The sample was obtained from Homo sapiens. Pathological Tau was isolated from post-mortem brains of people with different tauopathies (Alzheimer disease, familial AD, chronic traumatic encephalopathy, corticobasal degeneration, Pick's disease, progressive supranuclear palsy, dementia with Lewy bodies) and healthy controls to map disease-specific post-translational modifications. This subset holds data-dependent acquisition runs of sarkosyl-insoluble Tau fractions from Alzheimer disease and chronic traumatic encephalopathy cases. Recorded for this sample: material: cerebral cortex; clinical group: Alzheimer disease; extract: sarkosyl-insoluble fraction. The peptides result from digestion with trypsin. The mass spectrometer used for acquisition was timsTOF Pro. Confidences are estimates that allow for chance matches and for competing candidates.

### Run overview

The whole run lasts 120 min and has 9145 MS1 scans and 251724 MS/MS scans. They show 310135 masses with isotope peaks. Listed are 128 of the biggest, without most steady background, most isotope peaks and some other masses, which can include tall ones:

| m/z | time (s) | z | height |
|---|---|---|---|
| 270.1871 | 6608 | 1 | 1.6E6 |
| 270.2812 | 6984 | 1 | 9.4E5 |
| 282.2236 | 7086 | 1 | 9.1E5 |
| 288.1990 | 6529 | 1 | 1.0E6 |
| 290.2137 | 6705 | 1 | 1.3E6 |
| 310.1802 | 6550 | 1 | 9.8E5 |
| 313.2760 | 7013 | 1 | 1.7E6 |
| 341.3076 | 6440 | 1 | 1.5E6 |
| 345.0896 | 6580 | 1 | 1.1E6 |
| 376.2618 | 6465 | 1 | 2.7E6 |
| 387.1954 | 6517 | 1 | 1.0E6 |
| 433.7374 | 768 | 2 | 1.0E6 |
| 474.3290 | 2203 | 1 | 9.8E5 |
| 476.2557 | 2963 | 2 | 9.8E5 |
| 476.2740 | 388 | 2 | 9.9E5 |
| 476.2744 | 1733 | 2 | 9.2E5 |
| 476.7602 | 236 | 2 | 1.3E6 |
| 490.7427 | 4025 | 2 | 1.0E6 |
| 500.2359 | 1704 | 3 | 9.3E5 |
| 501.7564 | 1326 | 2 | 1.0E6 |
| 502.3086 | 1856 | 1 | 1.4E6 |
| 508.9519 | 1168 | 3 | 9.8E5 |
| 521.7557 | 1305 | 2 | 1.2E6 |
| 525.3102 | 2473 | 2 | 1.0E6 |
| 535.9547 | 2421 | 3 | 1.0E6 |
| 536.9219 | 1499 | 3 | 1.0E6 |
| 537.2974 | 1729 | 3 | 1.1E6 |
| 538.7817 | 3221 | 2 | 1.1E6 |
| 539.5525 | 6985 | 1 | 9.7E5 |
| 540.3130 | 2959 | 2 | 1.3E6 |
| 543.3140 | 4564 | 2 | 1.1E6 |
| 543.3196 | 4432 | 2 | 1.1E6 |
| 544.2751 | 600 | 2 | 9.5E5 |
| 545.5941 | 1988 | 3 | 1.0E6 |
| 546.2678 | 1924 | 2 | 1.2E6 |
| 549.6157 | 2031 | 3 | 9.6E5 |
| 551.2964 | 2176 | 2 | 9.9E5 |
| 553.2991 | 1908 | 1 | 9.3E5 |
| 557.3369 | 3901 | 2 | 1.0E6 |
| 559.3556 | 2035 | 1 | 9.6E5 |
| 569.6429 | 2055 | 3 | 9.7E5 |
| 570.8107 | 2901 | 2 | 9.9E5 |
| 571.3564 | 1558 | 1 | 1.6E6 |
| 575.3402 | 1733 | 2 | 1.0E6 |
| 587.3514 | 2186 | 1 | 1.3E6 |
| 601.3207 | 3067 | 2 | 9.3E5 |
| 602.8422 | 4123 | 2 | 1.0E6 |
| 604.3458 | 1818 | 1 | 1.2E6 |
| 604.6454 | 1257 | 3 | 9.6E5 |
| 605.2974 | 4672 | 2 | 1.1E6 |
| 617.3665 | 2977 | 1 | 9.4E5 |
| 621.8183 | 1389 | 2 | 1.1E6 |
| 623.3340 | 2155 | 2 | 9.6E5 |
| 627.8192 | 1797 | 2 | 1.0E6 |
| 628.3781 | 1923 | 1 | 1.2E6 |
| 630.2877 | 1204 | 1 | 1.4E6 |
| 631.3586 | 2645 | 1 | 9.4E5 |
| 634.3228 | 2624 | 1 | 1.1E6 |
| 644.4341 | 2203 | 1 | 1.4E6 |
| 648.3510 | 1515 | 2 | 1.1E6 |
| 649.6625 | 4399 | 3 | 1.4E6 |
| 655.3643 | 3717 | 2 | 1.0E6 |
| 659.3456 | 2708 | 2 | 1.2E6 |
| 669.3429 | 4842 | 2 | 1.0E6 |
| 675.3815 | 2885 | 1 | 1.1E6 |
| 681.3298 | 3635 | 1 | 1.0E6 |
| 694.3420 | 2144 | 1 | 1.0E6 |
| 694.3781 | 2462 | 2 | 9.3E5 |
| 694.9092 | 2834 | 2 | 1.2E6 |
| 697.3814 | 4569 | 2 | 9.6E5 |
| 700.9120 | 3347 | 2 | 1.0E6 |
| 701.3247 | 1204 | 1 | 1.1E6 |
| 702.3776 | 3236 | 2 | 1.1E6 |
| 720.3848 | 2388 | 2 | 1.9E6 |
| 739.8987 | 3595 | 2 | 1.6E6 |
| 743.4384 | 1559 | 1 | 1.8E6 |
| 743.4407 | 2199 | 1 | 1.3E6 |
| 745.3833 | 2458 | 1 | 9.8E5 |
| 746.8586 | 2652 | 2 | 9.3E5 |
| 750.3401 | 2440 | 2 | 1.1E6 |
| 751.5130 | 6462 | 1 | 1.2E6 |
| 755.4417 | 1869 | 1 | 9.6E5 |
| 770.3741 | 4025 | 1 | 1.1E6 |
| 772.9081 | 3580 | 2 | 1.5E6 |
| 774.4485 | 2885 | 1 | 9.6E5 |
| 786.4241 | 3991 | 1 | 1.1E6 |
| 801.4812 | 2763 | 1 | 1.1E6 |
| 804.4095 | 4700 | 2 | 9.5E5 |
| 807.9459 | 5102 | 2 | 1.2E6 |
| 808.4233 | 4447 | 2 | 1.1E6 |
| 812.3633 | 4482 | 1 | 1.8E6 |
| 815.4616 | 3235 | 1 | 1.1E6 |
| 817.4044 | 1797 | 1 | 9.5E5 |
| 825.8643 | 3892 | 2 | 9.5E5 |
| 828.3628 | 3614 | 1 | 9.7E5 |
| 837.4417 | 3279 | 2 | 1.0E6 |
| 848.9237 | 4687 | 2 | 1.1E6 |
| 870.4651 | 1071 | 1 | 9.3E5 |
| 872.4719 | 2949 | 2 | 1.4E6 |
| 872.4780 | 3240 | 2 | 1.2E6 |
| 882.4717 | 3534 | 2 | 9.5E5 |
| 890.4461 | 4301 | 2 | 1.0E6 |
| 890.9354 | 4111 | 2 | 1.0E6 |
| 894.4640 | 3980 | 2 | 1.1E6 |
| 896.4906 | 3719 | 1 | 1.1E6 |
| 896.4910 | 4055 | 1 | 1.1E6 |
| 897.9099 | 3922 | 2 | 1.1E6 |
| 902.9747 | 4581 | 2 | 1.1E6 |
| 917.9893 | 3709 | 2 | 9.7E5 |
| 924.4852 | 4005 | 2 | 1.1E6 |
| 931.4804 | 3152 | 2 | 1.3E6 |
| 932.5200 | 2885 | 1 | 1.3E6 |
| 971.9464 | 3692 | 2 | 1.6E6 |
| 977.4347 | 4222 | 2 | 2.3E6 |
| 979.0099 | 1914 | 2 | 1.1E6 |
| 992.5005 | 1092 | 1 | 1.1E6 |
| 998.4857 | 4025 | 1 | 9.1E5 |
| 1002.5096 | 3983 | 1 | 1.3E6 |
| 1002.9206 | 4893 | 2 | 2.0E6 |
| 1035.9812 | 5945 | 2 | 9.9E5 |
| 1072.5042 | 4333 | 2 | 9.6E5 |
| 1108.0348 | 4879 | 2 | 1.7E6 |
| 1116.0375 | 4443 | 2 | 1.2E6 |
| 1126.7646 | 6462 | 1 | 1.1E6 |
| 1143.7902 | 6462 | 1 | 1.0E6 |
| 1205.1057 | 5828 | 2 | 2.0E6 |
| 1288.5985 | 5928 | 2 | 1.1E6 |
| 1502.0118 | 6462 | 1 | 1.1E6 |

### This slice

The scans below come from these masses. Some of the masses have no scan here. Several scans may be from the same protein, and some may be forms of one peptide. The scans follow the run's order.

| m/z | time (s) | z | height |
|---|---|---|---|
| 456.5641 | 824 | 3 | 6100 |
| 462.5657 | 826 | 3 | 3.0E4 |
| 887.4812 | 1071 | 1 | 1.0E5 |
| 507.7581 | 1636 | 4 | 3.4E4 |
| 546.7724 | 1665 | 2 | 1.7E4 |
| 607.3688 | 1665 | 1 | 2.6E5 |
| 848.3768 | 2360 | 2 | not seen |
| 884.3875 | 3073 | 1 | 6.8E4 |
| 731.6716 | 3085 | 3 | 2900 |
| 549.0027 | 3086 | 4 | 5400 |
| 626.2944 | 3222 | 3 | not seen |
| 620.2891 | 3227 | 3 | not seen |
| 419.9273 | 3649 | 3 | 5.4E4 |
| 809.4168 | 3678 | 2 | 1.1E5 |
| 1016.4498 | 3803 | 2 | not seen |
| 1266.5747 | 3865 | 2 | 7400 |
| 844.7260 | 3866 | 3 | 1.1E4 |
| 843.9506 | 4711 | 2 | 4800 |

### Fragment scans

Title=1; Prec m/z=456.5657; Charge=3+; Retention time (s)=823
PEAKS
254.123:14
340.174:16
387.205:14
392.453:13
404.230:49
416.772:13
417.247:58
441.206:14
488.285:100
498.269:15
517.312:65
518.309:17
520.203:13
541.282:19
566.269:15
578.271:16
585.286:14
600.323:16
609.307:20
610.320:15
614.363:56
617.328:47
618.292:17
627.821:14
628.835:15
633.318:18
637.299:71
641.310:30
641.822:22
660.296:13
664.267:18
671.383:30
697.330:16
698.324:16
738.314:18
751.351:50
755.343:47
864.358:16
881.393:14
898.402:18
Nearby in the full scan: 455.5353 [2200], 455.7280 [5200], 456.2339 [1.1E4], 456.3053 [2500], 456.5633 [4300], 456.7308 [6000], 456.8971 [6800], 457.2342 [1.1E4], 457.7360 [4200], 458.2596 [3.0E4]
Shortlist:
1) NS(-h2o)RPEANEALER [0.75]
2) NSRPE(-h2o)ANEALER [0.10]
3) something unlisted [0.15]
Too few site-determining ions to place the modification firmly.
From: Chloride intracellular channel protein 4 (CLIC4, Q9Y696)
Fragments explained for the first candidate: {"y4": 488.29, "y3": 417.25, "b7": 751.35, "y5": 617.33, "b3": 340.17, "b5": 566.27}

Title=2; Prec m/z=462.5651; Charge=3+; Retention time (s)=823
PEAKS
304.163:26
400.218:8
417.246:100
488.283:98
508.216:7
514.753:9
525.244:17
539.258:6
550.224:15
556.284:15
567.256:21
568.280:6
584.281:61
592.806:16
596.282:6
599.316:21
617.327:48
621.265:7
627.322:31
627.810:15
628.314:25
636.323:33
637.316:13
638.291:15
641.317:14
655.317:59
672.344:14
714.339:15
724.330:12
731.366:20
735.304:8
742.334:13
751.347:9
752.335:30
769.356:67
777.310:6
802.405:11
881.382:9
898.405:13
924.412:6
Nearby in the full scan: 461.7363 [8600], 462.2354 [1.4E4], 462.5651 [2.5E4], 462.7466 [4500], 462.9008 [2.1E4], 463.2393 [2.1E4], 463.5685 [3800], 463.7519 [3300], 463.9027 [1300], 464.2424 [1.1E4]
Shortlist:
1) NSRPEANEALER [0.99]
From: Chloride intracellular channel protein 4 (CLIC4, Q9Y696)
Peaks accounted for: {"y3": 417.25, "y4": 488.28, "b7": 769.36, "b5": 584.28, "b6": 655.32, "y5": 617.33, "y11^2+": 636.32, "y11-H2O^2+": 627.32, "b7-NH3": 752.34, "y2": 304.16, "b5-NH3": 567.26, "y5-H2O": 599.32, "y6": 731.37, "y10^2+": 592.81, "a5": 556.28, "y6-NH3": 714.34, "y11-NH3^2+": 627.81, "b6-NH3": 638.29, "b8": 898.41, "y7": 802.41, "b8-NH3": 881.38, "b7-H2O": 751.35, "y9^2+": 514.75, "y3-NH3": 400.22}

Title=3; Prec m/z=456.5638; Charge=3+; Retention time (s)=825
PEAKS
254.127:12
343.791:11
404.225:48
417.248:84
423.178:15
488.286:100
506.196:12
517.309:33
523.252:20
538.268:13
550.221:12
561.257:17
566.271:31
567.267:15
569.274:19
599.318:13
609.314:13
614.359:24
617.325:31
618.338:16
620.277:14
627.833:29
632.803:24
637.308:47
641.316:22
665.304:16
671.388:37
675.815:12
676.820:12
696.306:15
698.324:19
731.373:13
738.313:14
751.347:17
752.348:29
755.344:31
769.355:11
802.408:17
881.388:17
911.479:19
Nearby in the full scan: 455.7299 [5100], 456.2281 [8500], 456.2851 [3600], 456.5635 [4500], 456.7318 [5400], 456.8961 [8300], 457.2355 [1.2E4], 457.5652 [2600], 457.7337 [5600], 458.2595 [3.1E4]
Shortlist:
1) NS(-h2o)RPEANEALER [0.25]
2) NSRPE(-h2o)ANEALER [0.15]
3) something unlisted [0.60]
Too few site-determining ions to place the modification firmly.
From: Chloride intracellular channel protein 4 (CLIC4, Q9Y696), if the peptide is right
Fragments explained for the first candidate: {"y4": 488.29, "y3": 417.25, "b6": 637.31, "y5": 617.33, "b5": 566.27, "y7": 802.41, "b7": 751.35, "b6-NH3": 620.28, "y6": 731.37, "a6": 609.31, "y5-H2O": 599.32}

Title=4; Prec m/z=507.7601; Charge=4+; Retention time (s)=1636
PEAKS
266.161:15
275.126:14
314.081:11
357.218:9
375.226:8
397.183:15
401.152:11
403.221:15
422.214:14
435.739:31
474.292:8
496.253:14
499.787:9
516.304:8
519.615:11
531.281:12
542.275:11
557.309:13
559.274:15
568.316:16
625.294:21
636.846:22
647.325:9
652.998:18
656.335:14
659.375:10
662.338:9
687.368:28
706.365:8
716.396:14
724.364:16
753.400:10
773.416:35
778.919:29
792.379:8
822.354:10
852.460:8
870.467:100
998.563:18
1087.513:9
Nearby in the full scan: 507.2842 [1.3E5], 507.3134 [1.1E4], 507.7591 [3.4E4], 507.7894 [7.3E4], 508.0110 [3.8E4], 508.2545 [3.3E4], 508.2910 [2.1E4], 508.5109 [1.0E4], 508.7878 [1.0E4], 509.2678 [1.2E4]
Shortlist:
1) GPPRHPQ(deam)AGEIEAGGAGGGRR [0.40]
2) GPPRHPQAGEIEAGGAGGGRR selected as M+1 [0.15]
3) HGDDLRNTKSEIMELNR [0.10]
4) something unlisted [0.35]
From: Histone deacetylase complex subunit SAP130 (SAP130, Q9H0E3), if the peptide is right
Fragments explained for the first candidate: {"y8": 687.37, "b13-H2O^2+": 662.34, "b17^2+": 792.38}

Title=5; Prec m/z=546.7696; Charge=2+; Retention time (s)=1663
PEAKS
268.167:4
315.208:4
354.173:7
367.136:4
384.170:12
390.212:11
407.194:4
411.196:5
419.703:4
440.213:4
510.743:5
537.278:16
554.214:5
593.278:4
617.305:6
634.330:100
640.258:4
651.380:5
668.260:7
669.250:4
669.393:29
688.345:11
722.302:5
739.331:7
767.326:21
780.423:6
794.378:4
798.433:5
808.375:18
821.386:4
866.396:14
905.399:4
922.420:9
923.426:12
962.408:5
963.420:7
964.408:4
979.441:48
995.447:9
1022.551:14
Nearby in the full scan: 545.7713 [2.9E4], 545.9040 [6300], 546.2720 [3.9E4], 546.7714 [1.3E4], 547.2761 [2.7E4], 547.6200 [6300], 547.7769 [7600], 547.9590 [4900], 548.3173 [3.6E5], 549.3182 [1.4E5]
Shortlist:
1) IGNC(pam)PFSQR [0.99]
From: Chloride intracellular channel protein 4 (CLIC4, Q9Y696) (or a close relative)
Peaks accounted for: {"y5": 634.33, "y8": 979.44, "y6": 808.38, "y4": 537.28, "y3": 390.21, "y7": 922.42, "y5-NH3": 617.31, "y8-NH3": 962.41, "y7-NH3": 905.40}

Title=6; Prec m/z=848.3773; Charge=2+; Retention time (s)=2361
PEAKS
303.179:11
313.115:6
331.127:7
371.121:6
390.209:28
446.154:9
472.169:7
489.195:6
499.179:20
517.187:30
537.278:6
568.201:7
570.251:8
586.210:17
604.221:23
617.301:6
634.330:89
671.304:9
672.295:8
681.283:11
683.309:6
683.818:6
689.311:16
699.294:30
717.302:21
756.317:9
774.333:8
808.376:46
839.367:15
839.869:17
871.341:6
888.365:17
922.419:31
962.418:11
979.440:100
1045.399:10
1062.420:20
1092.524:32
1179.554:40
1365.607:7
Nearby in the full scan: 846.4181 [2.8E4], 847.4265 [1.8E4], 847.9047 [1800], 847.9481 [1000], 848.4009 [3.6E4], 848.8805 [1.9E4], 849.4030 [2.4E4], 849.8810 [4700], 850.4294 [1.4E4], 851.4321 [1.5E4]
Relative to scan 5, this peptide measures about 603.22 Da heavier. Shared peaks include that scan's y3, y4, y5, y6, y7 and y8.
Shortlist:
1) AGSDGESIGNC(pam)PFSQR [0.99]
From: Chloride intracellular channel protein 4 (CLIC4, Q9Y696)
Peaks accounted for: {"y8": 979.44, "y5": 634.33, "y6": 808.38, "y10": 1179.55, "y9": 1092.52, "y7": 922.42, "b6": 517.19, "b8-H2O": 699.29, "y3": 390.21, "b7": 604.22, "b8": 717.30, "b6-H2O": 499.18, "b11": 1062.42, "b10": 888.37, "precursor-H2O^2+ iso1": 839.87, "b7-H2O": 586.21, "a8": 689.31, "precursor-H2O^2+": 839.37, "y8-NH3": 962.42, "y2": 303.18, "b9-H2O": 756.32, "b9": 774.33, "b4": 331.13, "y12": 1365.61, "y4": 537.28, "y12^2+": 683.31, "y5-NH3": 617.30, "b4-H2O": 313.12, "b10-NH3": 871.34, "a6": 489.20}

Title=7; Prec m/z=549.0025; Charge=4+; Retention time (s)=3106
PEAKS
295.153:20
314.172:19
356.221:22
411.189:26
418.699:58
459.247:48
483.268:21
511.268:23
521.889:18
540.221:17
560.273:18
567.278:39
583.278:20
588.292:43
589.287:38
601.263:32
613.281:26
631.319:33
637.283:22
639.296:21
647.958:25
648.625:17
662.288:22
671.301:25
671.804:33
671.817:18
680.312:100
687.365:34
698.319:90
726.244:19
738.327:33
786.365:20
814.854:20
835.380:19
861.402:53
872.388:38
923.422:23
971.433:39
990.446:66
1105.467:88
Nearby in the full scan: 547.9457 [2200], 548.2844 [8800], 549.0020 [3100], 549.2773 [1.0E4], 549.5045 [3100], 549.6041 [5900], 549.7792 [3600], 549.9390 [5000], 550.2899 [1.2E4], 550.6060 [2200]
Shortlist:
1) GPPPTN(deam)GVMHVDEC(pam)VEFHR [0.95]
From: Cytoplasmic FMR1-interacting protein 2 (CYFIP2, Q96F07)
Peaks accounted for: {"y17^3+": 680.31, "y8": 1105.47, "y7": 990.45, "y6": 861.40, "y3": 459.25, "y4": 588.29, "int. PPTN(deam)GV": 567.28, "y16^2+": 971.43, "y14^2+": 872.39, "y5": 687.37, "y10^2+ iso1": 671.80, "int. PTN(deam)GVM": 601.26, "int. PPTN(deam)": 411.19, "y10^2+": 671.30, "y16^3+": 647.96, "y10-H2O^2+": 662.29, "y13^2+": 814.85, "y12^2+": 786.37, "y2-NH3": 295.15, "b9-NH3": 835.38}

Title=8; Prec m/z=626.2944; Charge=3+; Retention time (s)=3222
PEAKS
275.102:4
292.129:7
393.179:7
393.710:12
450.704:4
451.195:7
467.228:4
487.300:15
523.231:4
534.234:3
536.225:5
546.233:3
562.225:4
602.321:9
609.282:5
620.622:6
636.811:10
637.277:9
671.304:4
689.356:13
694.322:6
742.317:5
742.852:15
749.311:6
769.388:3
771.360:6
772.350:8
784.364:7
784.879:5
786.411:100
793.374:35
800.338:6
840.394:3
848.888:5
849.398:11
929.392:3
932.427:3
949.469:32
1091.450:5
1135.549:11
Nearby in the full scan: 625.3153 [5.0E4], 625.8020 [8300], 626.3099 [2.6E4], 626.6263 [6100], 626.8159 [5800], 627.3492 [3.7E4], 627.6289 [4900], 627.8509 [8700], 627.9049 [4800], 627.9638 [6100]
Shortlist:
1) YQTPDHWYPSDLQAR [0.99]
From: Glutathione S-transferase theta-2B (GSTT2B, P0CG30) (or a close relative)
Peaks accounted for: {"y7": 786.41, "y13^2+": 793.37, "y8": 949.47, "y12^2+": 742.85, "y4": 487.30, "y6": 689.36, "y7^2+": 393.71, "y9": 1135.55, "y10^2+": 636.81, "y5": 602.32, "b3": 393.18, "b2": 292.13, "y13-H2O^2+": 784.36, "int. TPDH": 451.20, "precursor-NH3^3+": 620.62, "y11^2+": 694.32, "y14-NH3^2+": 848.89, "int. PDHW": 536.23, "b8": 1091.45, "b6": 742.32, "b2-NH3": 275.10, "int. WYPS": 534.23, "y7-NH3": 769.39, "b8^2+": 546.23}

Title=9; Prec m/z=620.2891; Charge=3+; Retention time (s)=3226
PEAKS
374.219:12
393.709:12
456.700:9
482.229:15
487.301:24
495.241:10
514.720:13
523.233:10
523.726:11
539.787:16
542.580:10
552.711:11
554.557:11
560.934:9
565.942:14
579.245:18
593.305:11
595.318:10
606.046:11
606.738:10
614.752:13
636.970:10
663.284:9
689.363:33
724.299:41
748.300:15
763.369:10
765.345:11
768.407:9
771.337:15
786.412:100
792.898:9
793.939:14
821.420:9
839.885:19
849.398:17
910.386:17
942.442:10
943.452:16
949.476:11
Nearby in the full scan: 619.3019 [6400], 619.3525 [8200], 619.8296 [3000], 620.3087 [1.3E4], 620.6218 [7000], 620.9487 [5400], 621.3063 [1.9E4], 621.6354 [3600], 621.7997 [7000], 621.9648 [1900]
Shortlist:
1) YQT(-h2o)PDHWYPSDLQAR [0.20]
2) YQTPD(-h2o)HWYPSDLQAR [0.15]
3) something unlisted [0.65]
Too few site-determining ions to place the modification firmly.
From: Glutathione S-transferase theta-2B (GSTT2B, P0CG30) (or a close relative), if the peptide is right
Fragments explained for the first candidate: {"y7": 786.41, "b6": 724.30, "y6": 689.36, "y4": 487.30, "y14-NH3^2+": 839.89, "b7": 910.39, "y7^2+": 393.71, "y3": 374.22, "y8": 949.48, "y7-H2O": 768.41}

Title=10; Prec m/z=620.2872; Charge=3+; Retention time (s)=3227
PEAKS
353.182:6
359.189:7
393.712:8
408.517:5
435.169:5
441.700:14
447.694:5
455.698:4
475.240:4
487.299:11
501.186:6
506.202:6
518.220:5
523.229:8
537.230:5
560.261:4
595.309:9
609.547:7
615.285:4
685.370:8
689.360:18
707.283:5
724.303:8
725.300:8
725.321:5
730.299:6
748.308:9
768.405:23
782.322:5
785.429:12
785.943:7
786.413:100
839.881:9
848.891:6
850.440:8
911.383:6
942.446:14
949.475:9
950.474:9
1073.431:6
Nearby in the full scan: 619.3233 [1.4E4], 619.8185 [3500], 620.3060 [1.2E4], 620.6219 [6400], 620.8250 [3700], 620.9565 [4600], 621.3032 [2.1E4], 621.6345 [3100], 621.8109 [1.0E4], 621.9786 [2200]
Shortlist:
1) YQT(-h2o)PDHWYPSDLQAR [0.20]
2) YQTPD(-h2o)HWYPSDLQAR [0.15]
3) something unlisted [0.65]
Too few site-determining ions to place the modification firmly.
From: Glutathione S-transferase theta-2B (GSTT2B, P0CG30) (or a close relative), if the peptide is right
Fragments explained for the first candidate: {"y7": 786.41, "y7-H2O": 768.41, "y6": 689.36, "y4": 487.30, "y14-NH3^2+": 839.88, "y8 iso1": 950.47, "y8": 949.48, "y7^2+": 393.71, "b6": 724.30, "b6-NH3": 707.28, "b8^2+": 537.23, "b7^2+": 455.70, "y8^2+": 475.24}

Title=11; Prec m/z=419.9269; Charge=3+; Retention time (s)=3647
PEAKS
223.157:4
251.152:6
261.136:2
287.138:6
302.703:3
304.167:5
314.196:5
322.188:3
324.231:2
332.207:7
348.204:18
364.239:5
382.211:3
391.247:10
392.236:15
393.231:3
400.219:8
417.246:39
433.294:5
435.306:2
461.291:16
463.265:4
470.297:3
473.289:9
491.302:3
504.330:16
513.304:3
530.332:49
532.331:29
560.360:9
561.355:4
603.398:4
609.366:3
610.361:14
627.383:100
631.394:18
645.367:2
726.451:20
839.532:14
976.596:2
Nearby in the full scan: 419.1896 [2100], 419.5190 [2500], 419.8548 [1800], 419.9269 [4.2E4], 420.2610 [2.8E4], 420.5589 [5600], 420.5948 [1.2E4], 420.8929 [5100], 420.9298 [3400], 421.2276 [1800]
Shortlist:
1) APLHLVPLIER [0.99]
From: Cytoplasmic FMR1-interacting protein 2 (CYFIP2, Q96F07) (or a close relative)
Peaks accounted for: {"y5": 627.38, "y4": 530.33, "y3": 417.25, "b5": 532.33, "y6": 726.45, "int. PLH": 348.20, "b6": 631.39, "a5": 504.33, "int. PLHL": 461.29, "y7": 839.53, "y5-NH3": 610.36, "int. PLHLV": 560.36, "y3-NH3": 400.22, "y2-NH3": 287.14, "int. LH": 251.15, "y5^2+": 314.20, "int. LH-CO": 223.16, "a6": 603.40, "y4-NH3": 513.30, "int. PLI": 324.23, "y8": 976.60}

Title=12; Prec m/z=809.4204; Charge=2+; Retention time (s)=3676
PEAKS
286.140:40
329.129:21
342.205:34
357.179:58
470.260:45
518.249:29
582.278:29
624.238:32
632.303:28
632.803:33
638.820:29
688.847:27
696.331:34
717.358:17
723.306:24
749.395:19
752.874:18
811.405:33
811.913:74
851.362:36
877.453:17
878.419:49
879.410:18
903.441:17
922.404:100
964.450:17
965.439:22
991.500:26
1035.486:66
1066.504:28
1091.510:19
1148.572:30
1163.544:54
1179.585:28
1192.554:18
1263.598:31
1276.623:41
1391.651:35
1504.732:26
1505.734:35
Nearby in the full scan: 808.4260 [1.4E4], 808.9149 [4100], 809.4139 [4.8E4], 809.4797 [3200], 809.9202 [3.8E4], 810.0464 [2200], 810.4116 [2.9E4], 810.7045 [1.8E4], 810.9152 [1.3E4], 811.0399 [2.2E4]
Shortlist:
1) INELIQGNMQRC(pam)K [0.90]
From: Histone deacetylase complex subunit SAP130 (SAP130, Q9H0E3)
Peaks accounted for: {"y8": 1035.49, "b3": 357.18, "b4": 470.26, "y12 iso1": 1505.73, "y9": 1148.57, "y8^2+": 518.25, "y12": 1504.73, "y12^2+": 752.87}

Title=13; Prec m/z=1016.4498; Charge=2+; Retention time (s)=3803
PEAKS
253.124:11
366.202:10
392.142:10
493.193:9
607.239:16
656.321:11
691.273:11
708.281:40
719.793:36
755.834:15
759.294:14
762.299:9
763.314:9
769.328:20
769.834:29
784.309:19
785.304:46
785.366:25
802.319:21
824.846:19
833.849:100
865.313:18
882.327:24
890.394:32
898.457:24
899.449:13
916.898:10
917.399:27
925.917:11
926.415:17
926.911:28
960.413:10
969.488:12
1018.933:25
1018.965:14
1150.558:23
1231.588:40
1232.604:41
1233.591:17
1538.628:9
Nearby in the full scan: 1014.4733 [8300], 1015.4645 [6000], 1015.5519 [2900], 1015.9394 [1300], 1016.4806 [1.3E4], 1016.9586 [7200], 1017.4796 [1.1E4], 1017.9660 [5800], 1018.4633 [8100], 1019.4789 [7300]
Shortlist:
1) DEFTNTC(pam)PSDKEVEIAY [0.99]
From: Chloride intracellular channel protein 4 (CLIC4, Q9Y696)
Peaks accounted for: {"b14^2+": 833.85, "b6": 708.28, "b12^2+": 719.79, "b15^2+": 890.39, "b13^2+ iso1": 769.83, "b16^2+ iso2": 926.91, "b16-NH3^2+": 917.40, "b7": 882.33, "y10": 1150.56, "b13^2+": 769.33, "b14-H2O^2+": 824.85, "b7-NH3": 865.31, "b16^2+ iso1": 926.42, "b5": 607.24, "int. PSDKEV": 656.32, "b16^2+": 925.92, "y3": 366.20, "b16-H2O^2+": 916.90, "b3": 392.14, "b4": 493.19}

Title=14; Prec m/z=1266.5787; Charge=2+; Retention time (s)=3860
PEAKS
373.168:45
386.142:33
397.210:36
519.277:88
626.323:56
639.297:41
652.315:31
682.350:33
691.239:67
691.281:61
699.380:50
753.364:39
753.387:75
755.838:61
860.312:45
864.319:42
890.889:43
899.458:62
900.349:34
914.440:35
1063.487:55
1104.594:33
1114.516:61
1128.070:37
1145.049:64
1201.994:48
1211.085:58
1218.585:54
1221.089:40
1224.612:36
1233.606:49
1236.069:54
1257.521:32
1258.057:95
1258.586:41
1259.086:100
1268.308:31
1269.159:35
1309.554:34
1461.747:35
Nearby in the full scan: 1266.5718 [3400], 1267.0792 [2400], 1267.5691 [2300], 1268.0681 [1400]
Shortlist:
1) DEFTNTC(pam)PSDKEVEIAYSDVAK [0.60]
2) something unlisted [0.40]
From: Chloride intracellular channel protein 4 (CLIC4, Q9Y696), if the peptide is right
Peaks accounted for: {"precursor-NH3^2+": 1258.06, "y5": 519.28, "y7": 753.39, "b7-H2O": 864.32, "b11": 1309.55, "y6": 682.35}

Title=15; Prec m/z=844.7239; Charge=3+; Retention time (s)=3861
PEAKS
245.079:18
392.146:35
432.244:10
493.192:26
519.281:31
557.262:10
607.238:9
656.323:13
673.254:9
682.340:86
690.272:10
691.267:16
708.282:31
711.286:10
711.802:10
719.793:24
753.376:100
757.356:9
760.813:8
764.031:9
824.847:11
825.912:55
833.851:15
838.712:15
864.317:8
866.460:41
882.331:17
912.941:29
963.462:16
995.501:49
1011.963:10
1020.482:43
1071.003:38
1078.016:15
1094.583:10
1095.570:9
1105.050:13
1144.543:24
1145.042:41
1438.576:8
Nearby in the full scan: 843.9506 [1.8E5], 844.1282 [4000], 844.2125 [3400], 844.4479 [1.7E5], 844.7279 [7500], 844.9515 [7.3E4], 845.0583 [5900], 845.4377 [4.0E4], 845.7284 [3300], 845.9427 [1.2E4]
Relative to scan 13, this peptide measures about 500.26 Da heavier. The peaks in common include that scan's b3, b4, b5, b6, b7, b12^2+ and b14^2+. Moved by the same mass: scan 13's y3 to 866.46 (y8 here).
Shortlist:
1) DEFTNTC(pam)PSDKEVEIAYSDVAK [0.99]
From: Chloride intracellular channel protein 4 (CLIC4, Q9Y696)
Peaks accounted for: {"y7": 753.38, "y6": 682.34, "y15^2+": 825.91, "y9": 995.50, "y18^2+": 1020.48, "y20^2+ iso1": 1145.04, "y8": 866.46, "y19^2+": 1071.00, "b3": 392.15, "b6": 708.28, "y5": 519.28, "y16^2+": 912.94, "b4": 493.19, "y20^2+": 1144.54, "b12^2+": 719.79, "b2": 245.08, "b7": 882.33, "b6-NH3": 691.27, "y17^2+": 963.46, "b14^2+": 833.85, "precursor-H2O^3+": 838.71, "int. PSDKEV": 656.32, "b14-H2O^2+": 824.85, "y10": 1094.58, "b12-NH3^2+": 711.29, "b6-H2O": 690.27, "y4": 432.24, "y18-NH3^2+": 1011.96, "b5": 607.24, "b7-H2O": 864.32, "b12": 1438.58, "b13-NH3^2+": 760.81}

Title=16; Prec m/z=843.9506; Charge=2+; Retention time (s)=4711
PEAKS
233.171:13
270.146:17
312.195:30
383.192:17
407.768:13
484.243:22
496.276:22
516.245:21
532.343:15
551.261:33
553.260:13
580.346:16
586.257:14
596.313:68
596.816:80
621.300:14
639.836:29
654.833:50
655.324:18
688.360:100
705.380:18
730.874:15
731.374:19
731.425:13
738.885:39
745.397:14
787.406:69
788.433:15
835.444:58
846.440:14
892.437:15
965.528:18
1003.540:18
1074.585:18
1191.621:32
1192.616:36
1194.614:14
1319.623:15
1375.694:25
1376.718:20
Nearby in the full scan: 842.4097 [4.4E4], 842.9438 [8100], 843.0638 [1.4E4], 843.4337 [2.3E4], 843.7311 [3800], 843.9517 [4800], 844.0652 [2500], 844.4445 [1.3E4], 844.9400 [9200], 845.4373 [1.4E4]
Shortlist:
1) LPTPSPEAYQAMLLR [0.99]
From: Glutathione S-transferase theta-2B (GSTT2B, P0CG30) (or a close relative)
Peaks accounted for: {"y12^2+": 688.36, "y10^2+ iso1": 596.82, "y14^2+": 787.41, "y10^2+": 596.31, "precursor-NH3^2+": 835.44, "y13^2+": 738.89, "y10 iso1": 1192.62, "y10": 1191.62, "b3": 312.20, "y11^2+": 639.84, "y12": 1375.69, "b5": 496.28, "y8": 965.53, "int. PTPS": 383.19, "y6": 731.43}

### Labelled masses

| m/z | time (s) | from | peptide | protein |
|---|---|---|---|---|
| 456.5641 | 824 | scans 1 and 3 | NS(-h2o)RPEANEALER (site uncertain) | CLIC4 |
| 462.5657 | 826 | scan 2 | NSRPEANEALER | CLIC4 |
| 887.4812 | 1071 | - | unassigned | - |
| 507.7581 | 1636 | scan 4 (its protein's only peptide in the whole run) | GPPRHPQ(deam)AGEIEAGGAGGGRR (only a guess) | SAP130, if the peptide is right (rests on one peptide) |
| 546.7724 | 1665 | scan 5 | IGNC(pam)PFSQR | CLIC4 (or a close relative) |
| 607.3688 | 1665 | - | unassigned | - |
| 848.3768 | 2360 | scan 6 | AGSDGESIGNC(pam)PFSQR | CLIC4 |
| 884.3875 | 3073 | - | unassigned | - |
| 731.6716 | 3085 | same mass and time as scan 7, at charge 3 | GPPPTN(deam)GVMHVDEC(pam)VEFHR | CYFIP2 |
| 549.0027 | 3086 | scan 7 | GPPPTN(deam)GVMHVDEC(pam)VEFHR | CYFIP2 |
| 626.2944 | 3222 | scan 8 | YQTPDHWYPSDLQAR | GSTT2B (or a close relative) |
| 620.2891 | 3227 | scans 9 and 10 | YQT(-h2o)PDHWYPSDLQAR (only a guess) | GSTT2B (or a close relative), if the peptide is right |
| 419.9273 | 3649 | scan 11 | APLHLVPLIER | CYFIP2 (or a close relative) |
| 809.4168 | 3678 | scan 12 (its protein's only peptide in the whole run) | INELIQGNMQRC(pam)K | SAP130 (rests on one peptide) |
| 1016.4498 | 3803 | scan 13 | DEFTNTC(pam)PSDKEVEIAY | CLIC4 |
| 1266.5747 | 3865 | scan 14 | DEFTNTC(pam)PSDKEVEIAYSDVAK (uncertain) | CLIC4, if the peptide is right |
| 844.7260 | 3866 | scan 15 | DEFTNTC(pam)PSDKEVEIAYSDVAK | CLIC4 |
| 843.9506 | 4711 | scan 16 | LPTPSPEAYQAMLLR | GSTT2B (or a close relative) |

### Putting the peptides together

- Scans 1, 2, 5, 6, 13 and 15: 5 peptides of Chloride intracellular channel protein 4 (CLIC4, Q9Y696). These scans cover residues 25-40, 131-142 and 228-249 of its 253 residues. 1 of the peptides could also come from a close relative. Scans 3 and 14 may belong here too.
- Scans 7 and 11: 2 peptides of Cytoplasmic FMR1-interacting protein 2 (CYFIP2, Q96F07). These scans cover residues 1079-1089 and 1135-1153 of its 1278 residues. 1 of the peptides could also come from a close relative.
- Scans 8 and 16: 2 peptides of Glutathione S-transferase theta-2B (GSTT2B, P0CG30). These scans cover residues 78-92 and 225-239 of its 244 residues. Each could also come from a close relative. Scans 9 and 10 may belong here too.